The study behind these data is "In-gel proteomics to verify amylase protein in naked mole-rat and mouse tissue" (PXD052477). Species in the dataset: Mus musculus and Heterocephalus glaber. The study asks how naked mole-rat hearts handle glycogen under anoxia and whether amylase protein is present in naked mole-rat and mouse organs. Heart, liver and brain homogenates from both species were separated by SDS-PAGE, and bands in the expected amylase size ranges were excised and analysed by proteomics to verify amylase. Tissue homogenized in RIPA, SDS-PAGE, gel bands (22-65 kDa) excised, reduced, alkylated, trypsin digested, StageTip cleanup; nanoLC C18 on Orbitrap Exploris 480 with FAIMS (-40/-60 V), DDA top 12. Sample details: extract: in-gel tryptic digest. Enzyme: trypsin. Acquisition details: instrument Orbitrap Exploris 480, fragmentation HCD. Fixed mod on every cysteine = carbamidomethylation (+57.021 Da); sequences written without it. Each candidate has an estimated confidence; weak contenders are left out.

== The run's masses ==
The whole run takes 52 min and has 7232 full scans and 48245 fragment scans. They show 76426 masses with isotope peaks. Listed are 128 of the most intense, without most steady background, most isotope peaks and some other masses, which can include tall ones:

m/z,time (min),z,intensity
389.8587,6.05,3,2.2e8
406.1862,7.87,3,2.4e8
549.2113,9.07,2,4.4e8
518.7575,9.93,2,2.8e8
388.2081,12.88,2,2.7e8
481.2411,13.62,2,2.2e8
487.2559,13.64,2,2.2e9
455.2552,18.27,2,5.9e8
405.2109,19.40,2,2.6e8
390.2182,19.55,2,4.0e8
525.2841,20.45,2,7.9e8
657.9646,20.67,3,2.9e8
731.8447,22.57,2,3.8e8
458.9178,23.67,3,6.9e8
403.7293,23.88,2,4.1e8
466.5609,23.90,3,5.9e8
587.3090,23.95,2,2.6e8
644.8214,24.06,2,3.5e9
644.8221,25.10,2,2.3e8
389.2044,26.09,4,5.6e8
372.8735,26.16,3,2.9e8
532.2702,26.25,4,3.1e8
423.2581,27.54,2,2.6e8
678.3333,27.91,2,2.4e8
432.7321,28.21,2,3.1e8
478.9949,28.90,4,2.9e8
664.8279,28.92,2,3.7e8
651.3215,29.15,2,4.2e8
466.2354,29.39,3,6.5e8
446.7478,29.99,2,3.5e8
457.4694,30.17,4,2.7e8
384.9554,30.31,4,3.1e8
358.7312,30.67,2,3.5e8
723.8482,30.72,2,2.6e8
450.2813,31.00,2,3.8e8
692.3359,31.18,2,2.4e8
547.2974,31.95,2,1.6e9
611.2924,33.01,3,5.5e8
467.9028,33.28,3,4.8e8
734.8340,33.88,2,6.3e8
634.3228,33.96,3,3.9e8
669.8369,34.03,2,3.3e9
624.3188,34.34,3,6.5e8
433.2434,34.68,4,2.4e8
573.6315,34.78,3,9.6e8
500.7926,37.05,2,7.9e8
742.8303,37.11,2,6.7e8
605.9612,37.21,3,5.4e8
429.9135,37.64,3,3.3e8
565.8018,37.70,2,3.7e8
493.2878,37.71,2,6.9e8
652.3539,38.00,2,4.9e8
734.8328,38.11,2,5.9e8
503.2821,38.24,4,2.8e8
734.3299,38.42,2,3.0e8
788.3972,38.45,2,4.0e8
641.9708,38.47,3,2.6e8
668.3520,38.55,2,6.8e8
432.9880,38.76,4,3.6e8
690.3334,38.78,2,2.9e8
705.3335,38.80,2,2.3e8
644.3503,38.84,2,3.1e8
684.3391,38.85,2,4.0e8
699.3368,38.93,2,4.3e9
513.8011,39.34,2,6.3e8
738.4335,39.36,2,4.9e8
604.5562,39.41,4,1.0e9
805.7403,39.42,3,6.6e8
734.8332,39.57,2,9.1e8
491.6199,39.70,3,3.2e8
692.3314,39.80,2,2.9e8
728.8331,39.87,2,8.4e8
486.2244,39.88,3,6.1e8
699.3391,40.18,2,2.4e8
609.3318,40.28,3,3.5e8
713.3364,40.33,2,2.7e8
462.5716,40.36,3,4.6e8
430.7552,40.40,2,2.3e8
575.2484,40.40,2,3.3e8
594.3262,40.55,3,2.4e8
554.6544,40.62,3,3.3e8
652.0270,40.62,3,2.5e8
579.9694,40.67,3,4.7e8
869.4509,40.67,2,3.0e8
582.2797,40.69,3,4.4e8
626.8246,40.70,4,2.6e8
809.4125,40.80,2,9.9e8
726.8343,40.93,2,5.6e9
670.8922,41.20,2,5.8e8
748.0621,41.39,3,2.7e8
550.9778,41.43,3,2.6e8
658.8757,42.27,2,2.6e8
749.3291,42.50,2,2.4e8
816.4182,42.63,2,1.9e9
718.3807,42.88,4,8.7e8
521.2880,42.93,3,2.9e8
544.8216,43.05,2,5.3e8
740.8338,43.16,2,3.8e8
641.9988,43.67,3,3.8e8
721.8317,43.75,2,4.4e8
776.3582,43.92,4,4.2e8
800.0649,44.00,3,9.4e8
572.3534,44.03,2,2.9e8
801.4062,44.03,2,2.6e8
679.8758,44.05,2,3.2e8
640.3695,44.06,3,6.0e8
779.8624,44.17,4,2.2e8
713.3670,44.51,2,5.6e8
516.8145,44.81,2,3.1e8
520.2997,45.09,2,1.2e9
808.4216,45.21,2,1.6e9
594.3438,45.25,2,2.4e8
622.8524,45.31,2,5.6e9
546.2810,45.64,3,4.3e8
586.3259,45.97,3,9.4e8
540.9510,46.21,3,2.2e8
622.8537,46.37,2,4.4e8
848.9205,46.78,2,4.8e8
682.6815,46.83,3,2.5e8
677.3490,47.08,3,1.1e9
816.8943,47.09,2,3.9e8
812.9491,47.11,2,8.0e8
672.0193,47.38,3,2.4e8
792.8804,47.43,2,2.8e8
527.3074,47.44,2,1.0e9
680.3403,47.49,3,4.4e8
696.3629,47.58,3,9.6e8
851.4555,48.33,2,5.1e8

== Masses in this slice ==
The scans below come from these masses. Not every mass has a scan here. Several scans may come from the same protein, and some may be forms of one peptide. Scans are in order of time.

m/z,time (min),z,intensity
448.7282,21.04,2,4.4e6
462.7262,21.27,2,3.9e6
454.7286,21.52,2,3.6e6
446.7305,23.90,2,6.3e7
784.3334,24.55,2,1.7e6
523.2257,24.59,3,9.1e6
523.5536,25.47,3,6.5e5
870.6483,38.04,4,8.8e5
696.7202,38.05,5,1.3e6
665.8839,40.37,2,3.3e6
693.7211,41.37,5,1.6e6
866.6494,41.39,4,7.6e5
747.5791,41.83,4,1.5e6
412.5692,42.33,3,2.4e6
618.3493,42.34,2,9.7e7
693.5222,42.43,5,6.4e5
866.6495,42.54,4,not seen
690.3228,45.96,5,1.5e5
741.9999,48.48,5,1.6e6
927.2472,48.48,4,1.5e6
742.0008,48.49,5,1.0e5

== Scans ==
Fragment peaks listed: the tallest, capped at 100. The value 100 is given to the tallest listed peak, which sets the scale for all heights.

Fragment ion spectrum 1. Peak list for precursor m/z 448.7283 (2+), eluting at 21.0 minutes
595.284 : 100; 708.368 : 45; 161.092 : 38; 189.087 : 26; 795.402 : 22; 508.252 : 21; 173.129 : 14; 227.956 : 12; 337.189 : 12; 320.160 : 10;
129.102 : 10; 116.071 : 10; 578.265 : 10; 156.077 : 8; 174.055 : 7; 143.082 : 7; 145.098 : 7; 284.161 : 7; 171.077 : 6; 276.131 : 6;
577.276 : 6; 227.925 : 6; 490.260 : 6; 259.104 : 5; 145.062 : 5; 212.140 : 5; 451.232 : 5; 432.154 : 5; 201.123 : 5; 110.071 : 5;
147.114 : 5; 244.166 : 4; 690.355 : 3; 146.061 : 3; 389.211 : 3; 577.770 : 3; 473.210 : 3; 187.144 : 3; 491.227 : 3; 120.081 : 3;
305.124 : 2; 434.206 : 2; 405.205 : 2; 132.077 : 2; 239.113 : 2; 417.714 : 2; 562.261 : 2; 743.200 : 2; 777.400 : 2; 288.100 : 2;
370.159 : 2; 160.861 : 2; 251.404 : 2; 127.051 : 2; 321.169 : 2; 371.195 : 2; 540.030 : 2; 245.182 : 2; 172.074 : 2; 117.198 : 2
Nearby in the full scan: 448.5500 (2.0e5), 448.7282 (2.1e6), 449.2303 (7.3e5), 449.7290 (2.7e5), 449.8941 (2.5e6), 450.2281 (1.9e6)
Assignment: TSISGNW[+3.9949]K, good
Interpreted peaks:
internal SG-18 127.051
y1-18 129.102
internal SG 145.062
y1 147.114
a2 161.092
b2-18 171.077
internal GN 172.074
internal SI-28 173.129
b2 189.087
internal SI 201.123
internal SGN 259.104
b3-18 284.161
internal NW[+3.9949] 305.124
y2-17 320.160
y2 337.189
b4-18 371.195
y3-17 434.206
y3 451.232
y4-17 491.227
y4 508.252
y5-18 577.276
y5-17 578.265
y5 595.284
y6-18 690.355
y6 708.368
y7-18 777.400
y7 795.402

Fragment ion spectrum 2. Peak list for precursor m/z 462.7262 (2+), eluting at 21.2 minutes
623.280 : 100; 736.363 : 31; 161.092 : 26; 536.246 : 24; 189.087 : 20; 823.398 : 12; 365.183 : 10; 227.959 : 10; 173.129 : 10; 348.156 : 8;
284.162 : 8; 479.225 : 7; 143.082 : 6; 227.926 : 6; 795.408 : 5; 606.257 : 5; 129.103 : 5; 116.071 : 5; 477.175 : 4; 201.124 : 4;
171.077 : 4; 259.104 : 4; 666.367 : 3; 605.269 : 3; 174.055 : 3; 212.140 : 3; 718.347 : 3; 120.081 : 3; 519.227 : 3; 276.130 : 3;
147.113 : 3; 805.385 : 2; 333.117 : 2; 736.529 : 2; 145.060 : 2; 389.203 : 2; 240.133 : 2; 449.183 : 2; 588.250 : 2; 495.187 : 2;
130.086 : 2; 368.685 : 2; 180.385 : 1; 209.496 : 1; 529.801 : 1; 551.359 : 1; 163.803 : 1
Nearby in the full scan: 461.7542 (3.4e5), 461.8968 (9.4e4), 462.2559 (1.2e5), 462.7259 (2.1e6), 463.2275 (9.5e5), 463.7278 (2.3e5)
Against scan 1, the neutral mass is about 28.00 Da heavier. Shared peaks include that scan's b2 and y1. Moved by the same mass: that scan's y2 to 365.183, y3 to 479.225, y4 to 536.246, y5 to 623.280, y6 to 736.363.
Assignment: TSISGNW[+31.9898]K, good
Interpreted peaks:
y1-18 129.103
y1-17 130.086
internal SG 145.060
y1 147.113
a2 161.092
b2-18 171.077
internal SI-28 173.129
b2 189.087
internal SI 201.124
internal SGN 259.104
b3-18 284.162
internal NW[+31.9898] 333.117
y2-17 348.156
y2 365.183
y6^2 368.685
b4 389.203
internal SGNW[+31.9898] 477.175
y3 479.225
y4 536.246
y5-18 605.269
y5-17 606.257
y5 623.280
y6-18 718.347
y6 736.363
y7-18 805.385
y7 823.398

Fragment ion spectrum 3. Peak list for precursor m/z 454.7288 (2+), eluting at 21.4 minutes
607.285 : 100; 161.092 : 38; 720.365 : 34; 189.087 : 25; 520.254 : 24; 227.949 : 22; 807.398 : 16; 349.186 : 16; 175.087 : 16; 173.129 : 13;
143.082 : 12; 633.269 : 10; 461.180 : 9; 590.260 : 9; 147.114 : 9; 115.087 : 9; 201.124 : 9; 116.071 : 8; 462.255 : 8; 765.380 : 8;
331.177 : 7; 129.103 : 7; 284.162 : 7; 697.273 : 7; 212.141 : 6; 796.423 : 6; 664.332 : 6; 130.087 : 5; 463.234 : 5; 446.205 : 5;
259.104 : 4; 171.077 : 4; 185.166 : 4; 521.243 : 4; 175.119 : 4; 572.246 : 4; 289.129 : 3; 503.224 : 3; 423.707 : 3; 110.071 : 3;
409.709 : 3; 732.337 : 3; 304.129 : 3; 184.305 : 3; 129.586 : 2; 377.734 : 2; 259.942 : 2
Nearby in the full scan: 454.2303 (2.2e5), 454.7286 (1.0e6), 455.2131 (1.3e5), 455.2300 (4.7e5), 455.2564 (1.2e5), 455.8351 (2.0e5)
Relative to scan 1, this peptide measures about 12.00 Da heavier. Recurring here: that scan's b2 and y1. Shifted by that mass: that scan's y2 to 349.186, y3 to 463.234, y4 to 520.254, y5 to 607.285, y6 to 720.365.
Assignment: TSISGNW[+15.9949]K, good
Interpreted peaks:
y1-18 129.103
y1-17 130.087
y1 147.114
a2 161.092
b2-18 171.077
internal SI-28 173.129
b2 189.087
internal SI 201.124
internal SGN 259.104
b3-18 284.162
y2-18 331.177
y2 349.186
y3-17 446.205
internal SGNW[+15.9949] 461.180
y3 463.234
y4-17 503.224
y4 520.254
y5-17 590.260
y5 607.285
y6 720.365
y7 807.398

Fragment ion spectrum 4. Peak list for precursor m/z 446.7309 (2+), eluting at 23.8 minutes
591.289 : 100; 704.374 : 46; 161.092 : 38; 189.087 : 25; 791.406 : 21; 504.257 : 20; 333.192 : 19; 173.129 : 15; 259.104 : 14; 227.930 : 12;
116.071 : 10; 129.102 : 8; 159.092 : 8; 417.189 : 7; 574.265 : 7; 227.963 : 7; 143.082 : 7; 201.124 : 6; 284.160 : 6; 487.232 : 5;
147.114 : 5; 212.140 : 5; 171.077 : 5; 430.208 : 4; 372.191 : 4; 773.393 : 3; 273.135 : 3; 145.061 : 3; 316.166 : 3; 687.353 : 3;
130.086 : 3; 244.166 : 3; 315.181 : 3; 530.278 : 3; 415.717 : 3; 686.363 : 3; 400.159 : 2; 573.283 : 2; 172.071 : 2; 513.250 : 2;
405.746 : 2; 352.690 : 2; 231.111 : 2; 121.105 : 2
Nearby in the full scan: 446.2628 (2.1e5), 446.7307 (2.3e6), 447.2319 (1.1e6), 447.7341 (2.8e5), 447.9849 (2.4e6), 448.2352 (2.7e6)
Relative to scan 1, this peptide measures about 3.99 Da lighter. Recurring here: scan 1's b2 and y1. Moved by the same mass: that scan's y2 to 333.192, y4 to 504.257, y5 to 591.289, y6 to 704.374, y7 to 791.406.
Assignment: TSISGNWK, firm
Interpreted peaks:
y1-18 129.102
y1-17 130.086
internal SG 145.061
y1 147.114
imm(W) 159.092
a2 161.092
b2-18 171.077
internal GN 172.071
internal SI-28 173.129
b2 189.087
internal SI 201.124
internal SGN 259.104
b3-18 284.160
y2-18 315.181
y2-17 316.166
y2 333.192
y6^2 352.690
internal ISGN 372.191
y3-17 430.208
y4-17 487.232
y4 504.257
y5-18 573.283
y5-17 574.265
y5 591.289
y6-18 686.363
y6-17 687.353
y6 704.374
y7-18 773.393
y7 791.406

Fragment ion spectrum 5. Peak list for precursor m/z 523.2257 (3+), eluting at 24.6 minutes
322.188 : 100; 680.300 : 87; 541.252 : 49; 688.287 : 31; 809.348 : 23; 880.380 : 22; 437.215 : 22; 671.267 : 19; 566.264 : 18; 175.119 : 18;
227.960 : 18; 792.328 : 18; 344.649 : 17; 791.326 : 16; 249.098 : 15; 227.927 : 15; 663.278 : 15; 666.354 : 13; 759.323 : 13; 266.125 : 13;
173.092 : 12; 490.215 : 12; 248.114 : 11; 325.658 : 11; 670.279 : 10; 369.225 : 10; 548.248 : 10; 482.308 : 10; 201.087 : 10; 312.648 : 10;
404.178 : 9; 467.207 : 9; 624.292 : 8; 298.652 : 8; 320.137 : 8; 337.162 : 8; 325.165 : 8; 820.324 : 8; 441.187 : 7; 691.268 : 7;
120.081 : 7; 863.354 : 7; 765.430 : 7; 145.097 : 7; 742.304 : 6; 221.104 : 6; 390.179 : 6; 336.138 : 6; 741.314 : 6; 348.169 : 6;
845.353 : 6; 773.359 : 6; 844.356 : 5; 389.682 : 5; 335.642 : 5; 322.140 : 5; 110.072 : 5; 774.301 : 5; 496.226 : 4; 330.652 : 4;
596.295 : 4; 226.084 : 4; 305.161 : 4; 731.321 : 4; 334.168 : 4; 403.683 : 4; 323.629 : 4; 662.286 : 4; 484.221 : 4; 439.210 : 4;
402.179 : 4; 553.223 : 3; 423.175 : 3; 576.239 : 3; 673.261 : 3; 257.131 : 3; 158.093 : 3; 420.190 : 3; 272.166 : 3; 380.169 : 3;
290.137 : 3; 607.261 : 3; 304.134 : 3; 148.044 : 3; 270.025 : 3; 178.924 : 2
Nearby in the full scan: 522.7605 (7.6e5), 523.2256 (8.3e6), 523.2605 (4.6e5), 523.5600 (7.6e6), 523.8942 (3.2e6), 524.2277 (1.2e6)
Assignment: QHAFGM[+15.9949]AENEDFR, firm
Interpreted peaks:
imm(H) 110.072
imm(F) 120.081
y1-17 158.093
internal AE-28 173.092
y1 175.119
internal AE 201.087
b2-18 248.114
b2-17 249.098
b2 266.125
y2-17 305.161
b3-17 320.137
y2 322.188
b6-18^2 335.642
b6-17^2 336.138
b3 337.162
b6^2 344.649
b7^2 380.169
y3-17 420.190
y3 437.215
b4-17 467.207
b5 541.252
y4-18 548.248
b6-64 624.292
y5-18 662.286
y5-17 663.278
b6-18 670.279
b6-17 671.267
y5 680.300
b6 688.287
b7-18 741.314
b7-17 742.304
b7 759.323
y6-18 791.326
y6 809.348
y7-17 863.354
y7 880.380

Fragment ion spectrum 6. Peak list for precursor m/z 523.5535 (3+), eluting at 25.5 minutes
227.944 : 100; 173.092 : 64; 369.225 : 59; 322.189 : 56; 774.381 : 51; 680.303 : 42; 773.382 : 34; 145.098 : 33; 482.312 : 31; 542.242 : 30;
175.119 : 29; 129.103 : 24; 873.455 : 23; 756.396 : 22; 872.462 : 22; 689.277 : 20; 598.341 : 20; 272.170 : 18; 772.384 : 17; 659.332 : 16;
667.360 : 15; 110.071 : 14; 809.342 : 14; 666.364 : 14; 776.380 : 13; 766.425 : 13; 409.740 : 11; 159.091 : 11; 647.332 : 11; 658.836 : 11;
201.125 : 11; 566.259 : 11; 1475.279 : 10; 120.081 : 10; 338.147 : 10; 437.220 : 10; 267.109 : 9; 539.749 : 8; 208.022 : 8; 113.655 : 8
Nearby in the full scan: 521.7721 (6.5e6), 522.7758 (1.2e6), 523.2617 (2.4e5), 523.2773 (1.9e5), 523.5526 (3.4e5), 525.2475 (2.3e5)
Against scan 5, this peptide measures about 0.98 Da heavier. Shared peaks include that scan's y1, y2, y3, y5 and y6. Moved by the same mass: that scan's b2 to 267.109, b3 to 338.147, b5 to 542.242, b6 to 689.277.
Assignment: Q[+0.9840]HAFGM[+15.9949]AENEDFR, firm
Interpreted peaks:
imm(H) 110.071
imm(F) 120.081
y1 175.119
b2 267.109
y2 322.189
b3 338.147
y3 437.220
b5 542.242
y4 566.259
y5 680.303
b6 689.277
y6 809.342

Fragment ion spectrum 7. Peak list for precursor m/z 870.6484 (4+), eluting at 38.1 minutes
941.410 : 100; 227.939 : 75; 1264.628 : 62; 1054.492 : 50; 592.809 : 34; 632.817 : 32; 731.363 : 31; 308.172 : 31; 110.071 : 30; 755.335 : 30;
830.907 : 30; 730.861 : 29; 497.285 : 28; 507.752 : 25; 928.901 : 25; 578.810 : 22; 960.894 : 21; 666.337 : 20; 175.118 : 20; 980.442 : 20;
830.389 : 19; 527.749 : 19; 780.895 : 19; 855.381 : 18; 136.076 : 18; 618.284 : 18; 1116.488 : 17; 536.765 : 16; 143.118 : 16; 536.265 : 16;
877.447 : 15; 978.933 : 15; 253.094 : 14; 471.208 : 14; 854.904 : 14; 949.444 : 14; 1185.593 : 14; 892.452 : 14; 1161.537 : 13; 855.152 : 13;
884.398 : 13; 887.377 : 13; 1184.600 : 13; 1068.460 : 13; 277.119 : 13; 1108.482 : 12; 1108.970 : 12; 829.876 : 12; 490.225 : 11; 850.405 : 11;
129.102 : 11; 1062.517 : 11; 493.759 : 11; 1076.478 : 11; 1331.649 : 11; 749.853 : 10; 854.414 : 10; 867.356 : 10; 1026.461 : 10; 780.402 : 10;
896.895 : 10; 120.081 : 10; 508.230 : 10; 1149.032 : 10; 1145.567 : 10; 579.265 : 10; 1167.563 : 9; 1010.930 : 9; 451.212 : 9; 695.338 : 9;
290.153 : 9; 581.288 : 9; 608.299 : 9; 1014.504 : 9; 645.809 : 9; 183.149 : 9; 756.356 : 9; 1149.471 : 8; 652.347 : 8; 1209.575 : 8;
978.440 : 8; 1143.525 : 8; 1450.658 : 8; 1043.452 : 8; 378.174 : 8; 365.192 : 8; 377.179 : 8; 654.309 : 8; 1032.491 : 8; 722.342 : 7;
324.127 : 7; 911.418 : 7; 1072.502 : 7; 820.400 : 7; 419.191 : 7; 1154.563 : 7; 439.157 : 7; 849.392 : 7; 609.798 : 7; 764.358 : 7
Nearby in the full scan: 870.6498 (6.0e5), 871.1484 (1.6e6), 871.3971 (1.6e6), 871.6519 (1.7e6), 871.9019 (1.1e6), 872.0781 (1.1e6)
Assignment: AVHGKDGKDYIFEVM[+15.9949]DCSM[+15.9949]PLIGEHQAEDR, firm
Interpreted peaks:
imm(H) 110.071
imm(F) 120.081
imm(Y) 136.076
a2 143.118
y1 175.118
internal FE 277.119
b3 308.172
b4 365.192
y6^2 378.174
y3 419.191
y8^2 471.208
y4 490.225
y9^2 527.749
b10^2 536.265
b10^2 13C 536.765
b11^2 592.809
y5 618.284
y11^2 632.817
b12^2 666.337
b13-17^2 722.342
b13^2 730.861
b13^2 13C 731.363
y13^2 749.853
y6 755.335
b14^2 780.402
y14^2 829.876
y15-64^2 855.381
y7-17 867.356
y7 884.398
y15^2 887.377
b16^2 911.418
y16-64^2 928.901
y8 941.410
y16^2 960.894
b18-17^2 1026.461
y9 1054.492
b19^2 1108.482
y10 1167.563
b11 1184.600
b11 13C 1185.593
y11 1264.628
b12 1331.649

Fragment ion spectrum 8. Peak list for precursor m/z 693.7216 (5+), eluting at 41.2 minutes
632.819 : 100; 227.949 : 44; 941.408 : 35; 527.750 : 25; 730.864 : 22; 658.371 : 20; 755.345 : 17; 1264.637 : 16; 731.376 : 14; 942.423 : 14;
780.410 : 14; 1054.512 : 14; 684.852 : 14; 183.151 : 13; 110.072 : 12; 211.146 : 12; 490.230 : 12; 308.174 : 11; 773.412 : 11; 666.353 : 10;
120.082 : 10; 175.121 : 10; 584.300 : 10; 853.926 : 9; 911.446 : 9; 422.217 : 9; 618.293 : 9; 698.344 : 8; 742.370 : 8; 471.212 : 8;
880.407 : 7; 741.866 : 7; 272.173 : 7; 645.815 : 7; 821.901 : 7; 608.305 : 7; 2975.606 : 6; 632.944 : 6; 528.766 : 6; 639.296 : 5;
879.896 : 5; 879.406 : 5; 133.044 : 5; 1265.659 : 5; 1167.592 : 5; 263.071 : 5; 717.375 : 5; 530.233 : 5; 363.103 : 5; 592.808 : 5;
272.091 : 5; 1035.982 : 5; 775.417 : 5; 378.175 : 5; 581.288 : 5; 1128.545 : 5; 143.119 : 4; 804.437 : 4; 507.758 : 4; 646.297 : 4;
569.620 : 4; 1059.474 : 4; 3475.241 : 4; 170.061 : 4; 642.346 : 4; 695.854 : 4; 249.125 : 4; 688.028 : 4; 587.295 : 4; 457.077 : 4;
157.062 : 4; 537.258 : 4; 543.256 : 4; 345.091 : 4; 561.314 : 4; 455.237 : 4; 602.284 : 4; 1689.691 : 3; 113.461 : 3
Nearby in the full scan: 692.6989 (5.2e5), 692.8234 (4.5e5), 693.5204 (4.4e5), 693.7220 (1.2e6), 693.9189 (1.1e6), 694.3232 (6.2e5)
Assignment: AVHGKDGKDYIFEVM[+15.9949]DCSMPLIGEHQAEDR selected as M+1, firm
Interpreted peaks:
imm(H) 110.072
imm(F) 120.082
imm(C(cam)) 133.044
a2 143.119
y1 175.121
internal PL-28 183.151
internal PL 211.146
internal M[+15.9949]D 263.071
b3 308.174
internal DCS-18 345.091
internal DCS 363.103
y6^2 378.175
y11^3 422.217
y8^2 471.212
y4 490.230
y9^2 527.750
b15^3 569.620
y10^2 584.300
b11^2 592.808
b6 608.305
y5 618.293
y11^2 632.819
b12^2 666.353
y12^2 698.344
b13^2 730.864
y13^2 741.866
y13^2 13C 742.370
y6 755.345
b8-18 775.417
b14^2 780.410
b15^2 853.926
y15^2 879.406
b16^2 911.446
y8 941.408
b10-17 1054.512
y10 1167.592
y11 1264.637

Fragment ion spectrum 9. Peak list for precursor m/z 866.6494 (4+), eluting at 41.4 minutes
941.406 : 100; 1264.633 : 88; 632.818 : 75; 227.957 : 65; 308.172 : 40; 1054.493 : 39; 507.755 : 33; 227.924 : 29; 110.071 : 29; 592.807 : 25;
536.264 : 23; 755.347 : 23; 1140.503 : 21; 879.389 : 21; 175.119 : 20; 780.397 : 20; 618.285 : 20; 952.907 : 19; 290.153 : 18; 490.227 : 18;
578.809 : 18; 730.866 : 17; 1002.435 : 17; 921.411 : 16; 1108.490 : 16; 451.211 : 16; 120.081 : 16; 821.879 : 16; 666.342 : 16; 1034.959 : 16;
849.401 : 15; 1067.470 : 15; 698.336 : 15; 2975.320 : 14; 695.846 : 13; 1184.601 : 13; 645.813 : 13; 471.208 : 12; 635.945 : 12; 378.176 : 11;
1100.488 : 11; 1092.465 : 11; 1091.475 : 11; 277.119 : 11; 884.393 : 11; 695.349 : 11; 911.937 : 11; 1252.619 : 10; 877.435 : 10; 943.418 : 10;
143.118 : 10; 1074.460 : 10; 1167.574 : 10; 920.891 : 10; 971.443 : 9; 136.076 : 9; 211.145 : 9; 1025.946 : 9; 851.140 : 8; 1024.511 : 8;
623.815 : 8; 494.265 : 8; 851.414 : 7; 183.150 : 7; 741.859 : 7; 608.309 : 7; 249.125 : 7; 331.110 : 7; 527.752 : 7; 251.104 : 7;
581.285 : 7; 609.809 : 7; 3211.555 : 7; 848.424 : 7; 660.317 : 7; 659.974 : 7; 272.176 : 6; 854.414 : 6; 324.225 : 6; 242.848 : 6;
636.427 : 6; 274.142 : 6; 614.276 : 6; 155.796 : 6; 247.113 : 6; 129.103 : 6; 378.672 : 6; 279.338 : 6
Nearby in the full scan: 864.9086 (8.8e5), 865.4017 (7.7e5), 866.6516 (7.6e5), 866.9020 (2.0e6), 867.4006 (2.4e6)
Compared with scan 7, the neutral mass is about 16.00 Da lighter. Recurring here: that scan's y7, y8, y8^2, y9, y9^2, y10, y11 and y11^2. Moved by the same mass, divided by the ion's charge: that scan's b19^2 to 1100.488, y13^2 to 741.859, y14^2 to 821.879, y15^2 to 879.389, y16^2 to 952.907.
Assignment: AVHGKDGKDYIFEVM[+15.9949]DCSMPLIGEHQAEDR, firm
Interpreted peaks:
imm(H) 110.071
imm(F) 120.081
imm(Y) 136.076
a2 143.118
y1 175.119
internal PL-28 183.150
internal PL 211.145
internal VM[+15.9949] 247.113
internal FE-28 249.125
internal FE 277.119
b3 308.172
y6^2 378.176
y8^2 471.208
y4 490.227
y9^2 527.752
b10^2 536.264
b11^2 592.807
b6 608.309
y5 618.285
y11-18^2 623.815
y11^2 632.818
b12^2 666.342
y12^2 698.336
b13^2 730.866
y13^2 741.859
y6 755.347
b14^2 780.397
y14^2 821.879
y15^2 879.389
y7 884.393
y8 941.406
y16^2 952.907
y17^2 1002.435
b18-18^2 1025.946
b18^2 1034.959
y9 1054.493
b19-18^2 1091.475
b19^2 1100.488
y19-64^2 1108.490
y19^2 1140.503
y10 1167.574
b11 1184.601
y11 1264.633

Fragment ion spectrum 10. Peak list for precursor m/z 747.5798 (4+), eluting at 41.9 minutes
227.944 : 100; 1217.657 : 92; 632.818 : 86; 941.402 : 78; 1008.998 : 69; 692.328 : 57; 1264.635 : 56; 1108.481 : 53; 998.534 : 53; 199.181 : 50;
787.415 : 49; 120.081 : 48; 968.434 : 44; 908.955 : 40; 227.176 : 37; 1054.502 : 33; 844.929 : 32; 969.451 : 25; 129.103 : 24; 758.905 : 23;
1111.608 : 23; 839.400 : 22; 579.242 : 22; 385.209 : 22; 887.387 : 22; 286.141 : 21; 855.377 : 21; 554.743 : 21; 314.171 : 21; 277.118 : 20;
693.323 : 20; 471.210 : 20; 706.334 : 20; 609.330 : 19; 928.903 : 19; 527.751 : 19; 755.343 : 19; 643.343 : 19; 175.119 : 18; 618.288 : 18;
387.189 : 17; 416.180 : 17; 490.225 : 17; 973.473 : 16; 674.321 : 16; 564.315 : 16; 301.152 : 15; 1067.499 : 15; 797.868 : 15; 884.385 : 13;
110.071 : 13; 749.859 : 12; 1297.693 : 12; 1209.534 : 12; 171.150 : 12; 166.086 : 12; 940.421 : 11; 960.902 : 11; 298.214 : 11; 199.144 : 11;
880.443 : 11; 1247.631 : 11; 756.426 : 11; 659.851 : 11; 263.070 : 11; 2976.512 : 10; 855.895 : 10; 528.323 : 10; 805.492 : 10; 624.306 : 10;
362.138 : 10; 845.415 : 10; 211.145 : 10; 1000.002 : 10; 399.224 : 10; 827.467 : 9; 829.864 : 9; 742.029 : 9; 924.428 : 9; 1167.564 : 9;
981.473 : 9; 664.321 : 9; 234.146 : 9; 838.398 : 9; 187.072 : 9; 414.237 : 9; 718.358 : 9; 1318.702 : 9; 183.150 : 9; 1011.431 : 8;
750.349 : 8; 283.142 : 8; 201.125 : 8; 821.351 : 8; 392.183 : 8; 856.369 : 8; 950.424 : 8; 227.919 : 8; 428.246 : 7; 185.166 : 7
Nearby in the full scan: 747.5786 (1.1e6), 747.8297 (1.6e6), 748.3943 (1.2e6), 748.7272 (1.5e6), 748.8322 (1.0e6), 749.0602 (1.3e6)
Compared with scan 9, this peptide measures about 476.28 Da lighter. Shared peaks include that scan's y7, y8, y8^2, y9, y9^2, y10, y11 and y11^2.
Assignment: DGKDYIFEVM[+15.9949]DCSM[+15.9949]PLIGEHQAEDR, firm
Interpreted peaks:
imm(H) 110.071
imm(F) 120.081
y1 175.119
b3-18 283.142
b3 301.152
internal VM[+15.9949]D 362.138
internal DYI 392.183
b4 416.180
y8^2 471.210
y4 490.225
y9^2 527.751
b5 579.242
y5 618.288
y11-17^2 624.306
y11^2 632.818
b6-18 674.321
b6 692.328
y12^2 706.334
y13^2 749.859
y6 755.343
y14-64^2 797.868
y14-17^2 821.351
y14^2 829.864
b7 839.400
y7 884.385
y15^2 887.387
y16-64^2 928.903
y8 941.402
b8-18 950.424
y16^2 960.902
b8 968.434
y9 1054.502
b9 1067.499
b19-17^2 1108.481
y10 1167.564
y11 1264.635
Likely also present: IIAEGANGPTTPEADKIFLER, 3+, precursor 748.06. Ions: b2 227.176, b3 298.214, y4 564.315, y6 805.492, y10 1217.657, y11 1318.702

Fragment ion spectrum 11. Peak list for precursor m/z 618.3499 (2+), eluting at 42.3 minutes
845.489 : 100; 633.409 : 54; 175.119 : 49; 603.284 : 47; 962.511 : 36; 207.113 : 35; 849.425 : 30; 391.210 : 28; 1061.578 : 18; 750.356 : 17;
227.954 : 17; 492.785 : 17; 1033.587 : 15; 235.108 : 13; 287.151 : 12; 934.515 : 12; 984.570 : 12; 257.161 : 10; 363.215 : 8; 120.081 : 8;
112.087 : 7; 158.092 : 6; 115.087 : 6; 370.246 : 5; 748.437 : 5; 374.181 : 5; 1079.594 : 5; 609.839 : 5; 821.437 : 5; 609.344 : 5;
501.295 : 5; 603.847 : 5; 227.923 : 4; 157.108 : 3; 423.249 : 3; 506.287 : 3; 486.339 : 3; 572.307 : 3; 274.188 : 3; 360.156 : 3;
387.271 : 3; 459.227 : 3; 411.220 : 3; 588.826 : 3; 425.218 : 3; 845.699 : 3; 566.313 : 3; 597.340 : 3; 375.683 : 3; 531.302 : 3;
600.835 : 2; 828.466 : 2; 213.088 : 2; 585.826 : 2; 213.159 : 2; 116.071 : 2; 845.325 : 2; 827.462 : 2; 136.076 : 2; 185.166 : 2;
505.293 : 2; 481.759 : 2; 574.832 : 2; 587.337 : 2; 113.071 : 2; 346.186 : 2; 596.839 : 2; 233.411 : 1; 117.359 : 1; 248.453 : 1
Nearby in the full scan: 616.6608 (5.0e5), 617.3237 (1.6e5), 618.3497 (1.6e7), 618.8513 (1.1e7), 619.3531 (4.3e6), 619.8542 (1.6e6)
Assignment: SFRPDFVLVR, firm
Interpreted peaks:
imm(R-17) 112.087
imm(F) 120.081
y1-18 157.108
y1-17 158.092
y1 175.119
internal VL-28 185.166
a2 207.113
internal PD 213.088
internal VL 213.159
b2 235.108
y2-17 257.161
y2 274.188
internal PDF 360.156
a3 363.215
y3-17 370.246
b3-17 374.181
b6^2 375.683
y3 387.271
b3 391.210
y7^2 423.249
b7^2 425.218
internal PDFV 459.227
b8^2 481.759
y4 486.339
y8-17^2 492.785
y8^2 501.295
internal PDFVL 572.307
y9^2 574.832
b5 603.284
precursor-18^2 609.344
precursor-17^2 609.839
y5 633.409
y6 748.437
b6 750.356
y7-17 828.466
y7 845.489
b7 849.425
a8 934.515
b8 962.511
y8-17 984.570
a9 1033.587
b9 1061.578

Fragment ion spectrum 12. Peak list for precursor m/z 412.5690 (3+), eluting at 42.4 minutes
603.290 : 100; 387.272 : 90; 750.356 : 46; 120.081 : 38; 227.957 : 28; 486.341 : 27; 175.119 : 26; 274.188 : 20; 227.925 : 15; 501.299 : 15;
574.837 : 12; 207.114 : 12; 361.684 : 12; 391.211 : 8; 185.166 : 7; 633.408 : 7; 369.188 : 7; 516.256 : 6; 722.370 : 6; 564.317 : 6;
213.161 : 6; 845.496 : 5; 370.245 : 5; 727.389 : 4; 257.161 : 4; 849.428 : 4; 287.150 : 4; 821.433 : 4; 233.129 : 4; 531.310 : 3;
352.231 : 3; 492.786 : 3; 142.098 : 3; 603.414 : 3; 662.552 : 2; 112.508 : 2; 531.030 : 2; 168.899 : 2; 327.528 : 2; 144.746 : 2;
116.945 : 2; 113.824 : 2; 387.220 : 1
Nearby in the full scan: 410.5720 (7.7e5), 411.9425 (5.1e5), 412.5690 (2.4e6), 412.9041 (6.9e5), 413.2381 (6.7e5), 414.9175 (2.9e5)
Same neutral mass as scan 11, at another charge and at about the same time. The peaks in common include that scan's y1, y2, y3, y4, y5, y7, y8^2 and y9^2.
Assignment: SFRPDFVLVR, firm
Interpreted peaks:
imm(F) 120.081
y1 175.119
internal VL-28 185.166
a2 207.114
internal VL 213.161
y2-17 257.161
y2 274.188
internal RPD 369.188
y3-17 370.245
y3 387.272
b3 391.211
y4 486.341
y8-17^2 492.786
y8^2 501.299
internal FRPD 516.256
y9^2 574.837
b5 603.290
y5 633.408
b6 750.356
a7 821.433
y7 845.496
b7 849.428

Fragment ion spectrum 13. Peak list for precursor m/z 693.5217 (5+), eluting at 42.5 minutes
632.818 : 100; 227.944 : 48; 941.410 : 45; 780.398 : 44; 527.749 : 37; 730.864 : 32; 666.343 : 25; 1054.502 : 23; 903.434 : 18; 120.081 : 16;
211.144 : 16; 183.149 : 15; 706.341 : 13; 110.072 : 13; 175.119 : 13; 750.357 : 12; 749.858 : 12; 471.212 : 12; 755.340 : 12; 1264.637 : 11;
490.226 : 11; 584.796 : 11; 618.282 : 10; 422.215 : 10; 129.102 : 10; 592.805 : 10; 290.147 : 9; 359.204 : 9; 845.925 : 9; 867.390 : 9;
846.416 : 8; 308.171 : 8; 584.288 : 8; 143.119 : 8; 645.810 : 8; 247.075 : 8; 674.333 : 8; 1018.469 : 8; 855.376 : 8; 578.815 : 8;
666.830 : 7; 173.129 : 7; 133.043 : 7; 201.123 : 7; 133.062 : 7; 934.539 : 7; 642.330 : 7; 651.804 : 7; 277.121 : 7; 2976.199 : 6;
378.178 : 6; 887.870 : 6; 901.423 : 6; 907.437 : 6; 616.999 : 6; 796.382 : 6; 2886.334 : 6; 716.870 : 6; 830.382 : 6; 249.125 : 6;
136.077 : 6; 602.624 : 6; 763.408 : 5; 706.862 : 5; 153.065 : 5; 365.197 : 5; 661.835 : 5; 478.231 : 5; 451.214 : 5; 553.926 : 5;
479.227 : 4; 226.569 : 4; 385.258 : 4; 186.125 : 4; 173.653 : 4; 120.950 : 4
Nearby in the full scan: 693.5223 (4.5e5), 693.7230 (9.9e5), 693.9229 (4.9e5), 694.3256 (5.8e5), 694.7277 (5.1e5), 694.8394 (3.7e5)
The same neutral mass as scan 9, in a different charge state. A modification may sit on another residue here, which would move the fragments between the two sites. Recurring here: that scan's y6, y6^2, y8, y8^2, y9, y9^2, y11 and y11^2.
Assignment: AVHGKDGKDYIFEVMDCSM[+15.9949]PLIGEHQAEDR, firm
Interpreted peaks:
imm(H) 110.072
imm(F) 120.081
imm(C(cam)) 133.043
imm(Y) 136.077
a2 143.119
y1 175.119
internal PL-28 183.149
internal GK 186.125
internal PL 211.144
internal MD 247.075
internal FE-28 249.125
internal FE 277.121
y2 290.147
b3 308.171
b4 365.197
y6^2 378.178
y11^3 422.215
y8^2 471.212
y4 490.226
y9^2 527.749
y10^2 584.288
b11^2 592.805
b16^3 602.624
y5 618.282
y11^2 632.818
b12^2 666.343
y12-64^2 674.333
y12^2 706.341
b13^2 730.864
y13^2 749.858
y13^2 13C 750.357
y6 755.340
b14^2 780.398
b15^2 845.925
b16^2 903.434
y8 941.410
y9 1054.502
y11 1264.637

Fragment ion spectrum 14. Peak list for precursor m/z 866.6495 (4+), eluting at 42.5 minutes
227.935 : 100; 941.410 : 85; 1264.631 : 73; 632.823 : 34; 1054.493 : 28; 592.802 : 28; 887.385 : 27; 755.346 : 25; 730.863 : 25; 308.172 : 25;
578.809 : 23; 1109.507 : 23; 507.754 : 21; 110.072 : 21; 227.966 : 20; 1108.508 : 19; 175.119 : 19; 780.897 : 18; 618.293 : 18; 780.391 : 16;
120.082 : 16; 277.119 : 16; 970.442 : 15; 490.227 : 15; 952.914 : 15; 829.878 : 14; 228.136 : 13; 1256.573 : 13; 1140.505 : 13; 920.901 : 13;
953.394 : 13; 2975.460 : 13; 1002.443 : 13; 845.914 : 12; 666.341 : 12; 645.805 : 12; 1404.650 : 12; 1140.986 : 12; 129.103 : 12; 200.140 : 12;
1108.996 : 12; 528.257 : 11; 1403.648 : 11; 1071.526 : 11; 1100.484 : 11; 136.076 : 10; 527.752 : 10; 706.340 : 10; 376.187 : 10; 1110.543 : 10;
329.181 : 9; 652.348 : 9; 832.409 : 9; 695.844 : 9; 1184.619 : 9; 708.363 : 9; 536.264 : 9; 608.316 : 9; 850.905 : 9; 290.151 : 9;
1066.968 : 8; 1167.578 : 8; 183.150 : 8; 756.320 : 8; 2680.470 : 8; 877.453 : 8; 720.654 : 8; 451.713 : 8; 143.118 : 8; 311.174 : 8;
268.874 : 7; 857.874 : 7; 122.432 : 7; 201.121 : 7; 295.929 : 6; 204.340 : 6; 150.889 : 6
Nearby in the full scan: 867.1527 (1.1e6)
Same precursor as scan 9. A modification may sit on another residue here, which would move the fragments between the two sites. Recurring here: that scan's y9, y9^2, y10, y11, y11^2, y16^2, y17^2 and y19^2.
Assignment: AVHGKDGKDYIFEVMDCSM[+15.9949]PLIGEHQAEDR, firm
Interpreted peaks:
imm(H) 110.072
imm(F) 120.082
imm(Y) 136.076
a2 143.118
y1 175.119
internal FE 277.119
y2 290.151
b3 308.172
internal FEV 376.187
y4 490.227
y9^2 527.752
y9^2 13C 528.257
b10^2 536.264
b11^2 592.802
b6 608.316
y5 618.293
y11^2 632.823
b12^2 666.341
y12^2 706.340
b13^2 730.863
y6 755.346
b14^2 780.391
b14^2 13C 780.897
y14^2 829.878
b15^2 845.914
y15^2 887.385
y16-64^2 920.901
y8 941.410
y16^2 952.914
y17-64^2 970.442
y17^2 1002.443
y9 1054.493
y18^2 1066.968
b10 1071.526
b19^2 1100.484
y19^2 1140.505
y10 1167.578
b11 1184.619
y11 1264.631

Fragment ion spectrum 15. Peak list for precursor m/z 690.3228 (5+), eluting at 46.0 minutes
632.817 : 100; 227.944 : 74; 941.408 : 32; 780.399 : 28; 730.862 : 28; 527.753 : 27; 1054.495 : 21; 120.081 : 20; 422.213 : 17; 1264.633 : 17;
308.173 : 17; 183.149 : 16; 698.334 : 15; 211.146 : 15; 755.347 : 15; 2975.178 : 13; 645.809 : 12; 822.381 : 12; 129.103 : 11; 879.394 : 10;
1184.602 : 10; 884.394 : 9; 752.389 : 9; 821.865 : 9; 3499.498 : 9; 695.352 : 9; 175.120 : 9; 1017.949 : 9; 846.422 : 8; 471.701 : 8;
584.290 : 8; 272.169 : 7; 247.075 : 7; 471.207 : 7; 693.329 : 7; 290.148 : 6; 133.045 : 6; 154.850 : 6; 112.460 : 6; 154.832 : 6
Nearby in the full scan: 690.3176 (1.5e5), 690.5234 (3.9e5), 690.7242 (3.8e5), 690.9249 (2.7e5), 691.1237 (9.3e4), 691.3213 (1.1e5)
Compared with scan 9, the neutral mass is about 15.99 Da lighter. The peaks in common include that scan's y8^2, y9, y9^2, y11, y11^2, y12^2, y14^2 and y15^2.
Assignment: AVHGKDGKDYIFEVMDCSMPLIGEHQAEDR, firm
Interpreted peaks:
imm(F) 120.081
imm(C(cam)) 133.045
y1 175.120
internal PL-28 183.149
internal PL 211.146
internal MD 247.075
y2 290.148
b3 308.173
y11^3 422.213
y8^2 471.207
y9^2 527.753
y10^2 584.290
y11^2 632.817
y12^2 698.334
b13^2 730.862
y6 755.347
b14^2 780.399
y14^2 821.865
y15^2 879.394
y7 884.394
y8 941.408
b18-18^2 1017.949
y9 1054.495
b11 1184.602
y11 1264.633

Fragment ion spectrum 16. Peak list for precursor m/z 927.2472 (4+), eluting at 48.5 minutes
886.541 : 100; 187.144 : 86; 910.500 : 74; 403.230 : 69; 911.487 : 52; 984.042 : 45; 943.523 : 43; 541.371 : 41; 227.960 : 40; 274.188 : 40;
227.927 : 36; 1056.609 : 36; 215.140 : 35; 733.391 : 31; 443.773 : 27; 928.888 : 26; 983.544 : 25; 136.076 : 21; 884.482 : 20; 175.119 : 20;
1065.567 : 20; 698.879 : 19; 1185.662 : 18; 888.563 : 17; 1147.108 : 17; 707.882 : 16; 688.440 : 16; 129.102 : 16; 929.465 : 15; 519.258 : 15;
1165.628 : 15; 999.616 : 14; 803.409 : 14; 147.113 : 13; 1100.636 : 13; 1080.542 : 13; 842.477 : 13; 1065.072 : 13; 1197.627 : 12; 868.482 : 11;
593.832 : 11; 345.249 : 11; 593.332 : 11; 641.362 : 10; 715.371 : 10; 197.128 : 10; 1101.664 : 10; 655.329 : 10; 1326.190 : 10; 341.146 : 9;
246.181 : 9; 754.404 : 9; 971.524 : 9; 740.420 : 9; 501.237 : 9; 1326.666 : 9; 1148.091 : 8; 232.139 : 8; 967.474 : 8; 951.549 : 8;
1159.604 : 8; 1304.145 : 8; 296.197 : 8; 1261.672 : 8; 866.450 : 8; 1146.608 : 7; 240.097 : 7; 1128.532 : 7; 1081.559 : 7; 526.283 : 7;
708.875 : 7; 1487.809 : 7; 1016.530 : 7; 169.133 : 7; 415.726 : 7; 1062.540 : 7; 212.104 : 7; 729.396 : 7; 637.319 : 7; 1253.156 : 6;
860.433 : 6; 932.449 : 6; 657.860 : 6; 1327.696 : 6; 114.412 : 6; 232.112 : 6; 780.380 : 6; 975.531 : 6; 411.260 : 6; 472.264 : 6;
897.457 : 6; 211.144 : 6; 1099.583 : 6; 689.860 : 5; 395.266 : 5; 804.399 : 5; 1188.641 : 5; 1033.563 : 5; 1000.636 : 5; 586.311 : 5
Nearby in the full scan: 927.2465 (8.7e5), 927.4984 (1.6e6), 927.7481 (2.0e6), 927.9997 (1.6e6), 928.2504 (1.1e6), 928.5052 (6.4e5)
Assignment: TLGGEKFPLIEQTYYPNHKEM[+15.9949]LTLPTFPVVVK, firm
Interpreted peaks:
y1-18 129.102
imm(Y) 136.076
y1 147.113
a2 187.144
b2-18 197.128
b2 215.140
y2 246.181
internal PVV 296.197
y3 345.249
internal PVVV 395.266
b8^2 415.726
y8^2 443.773
b9^2 472.264
y5 541.371
b11^2 593.332
b11^2 13C 593.832
internal PTFPVV 641.362
y6 688.440
b13-18^2 698.879
b13^2 707.882
b7-18 715.371
b7 733.391
y8 886.541
b9 943.523
y17-64^2 951.549
y17^2 983.544
y17^2 13C 984.042
y9 999.616
b10 1056.609
y18^2 1065.072
y18^2 13C 1065.567
y19^2 1146.608
y19^2 13C 1147.108
b11 1185.662

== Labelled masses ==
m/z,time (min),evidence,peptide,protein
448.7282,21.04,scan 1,TSISGNW[+3.9949]K,Syn2 (or a close relative)
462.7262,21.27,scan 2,TSISGNW[+31.9898]K,Syn2 (or a close relative)
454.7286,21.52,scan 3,TSISGNW[+15.9949]K,Syn2 (or a close relative)
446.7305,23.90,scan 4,TSISGNWK,Syn2 (or a close relative)
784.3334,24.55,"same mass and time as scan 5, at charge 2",QHAFGM[+15.9949]AENEDFR,Syn2
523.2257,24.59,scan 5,QHAFGM[+15.9949]AENEDFR,Syn2
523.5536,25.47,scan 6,Q[+0.9840]HAFGM[+15.9949]AENEDFR,Syn2
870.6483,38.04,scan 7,AVHGKDGKDYIFEVM[+15.9949]DCSM[+15.9949]PLIGEHQAEDR,Syn2
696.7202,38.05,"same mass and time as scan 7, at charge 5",AVHGKDGKDYIFEVM[+15.9949]DCSM[+15.9949]PLIGEHQAEDR,Syn2
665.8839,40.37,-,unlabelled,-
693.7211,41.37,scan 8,AVHGKDGKDYIFEVM[+15.9949]DCSMPLIGEHQAEDR selected as M+1,Syn2
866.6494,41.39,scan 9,AVHGKDGKDYIFEVM[+15.9949]DCSMPLIGEHQAEDR,Syn2
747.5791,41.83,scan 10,DGKDYIFEVM[+15.9949]DCSM[+15.9949]PLIGEHQAEDR,Syn2
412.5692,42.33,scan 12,SFRPDFVLVR,Syn2
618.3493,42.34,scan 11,SFRPDFVLVR,Syn2
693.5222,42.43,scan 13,AVHGKDGKDYIFEVMDCSM[+15.9949]PLIGEHQAEDR,Syn2
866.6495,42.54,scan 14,AVHGKDGKDYIFEVMDCSM[+15.9949]PLIGEHQAEDR,Syn2
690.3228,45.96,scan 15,AVHGKDGKDYIFEVMDCSMPLIGEHQAEDR,Syn2
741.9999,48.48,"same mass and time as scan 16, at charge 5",TLGGEKFPLIEQTYYPNHKEM[+15.9949]LTLPTFPVVVK,Syn2
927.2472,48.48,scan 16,TLGGEKFPLIEQTYYPNHKEM[+15.9949]LTLPTFPVVVK,Syn2
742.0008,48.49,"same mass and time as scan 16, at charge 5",TLGGEKFPLIEQTYYPNHKEM[+15.9949]LTLPTFPVVVK,Syn2

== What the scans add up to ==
- Scans 1, 2, 3, 4, 5, 6, 7, 8, 9, 10, 11, 12, 13, 14, 15 and 16: 6 peptides of Synapsin-2 (Syn2, A0AAX6QK57, Heterocephalus glaber). These scans cover residues 166-188, 227-258, 318-325 and 363-392 of its 571 residues. 1 of the peptides could also come from a close relative.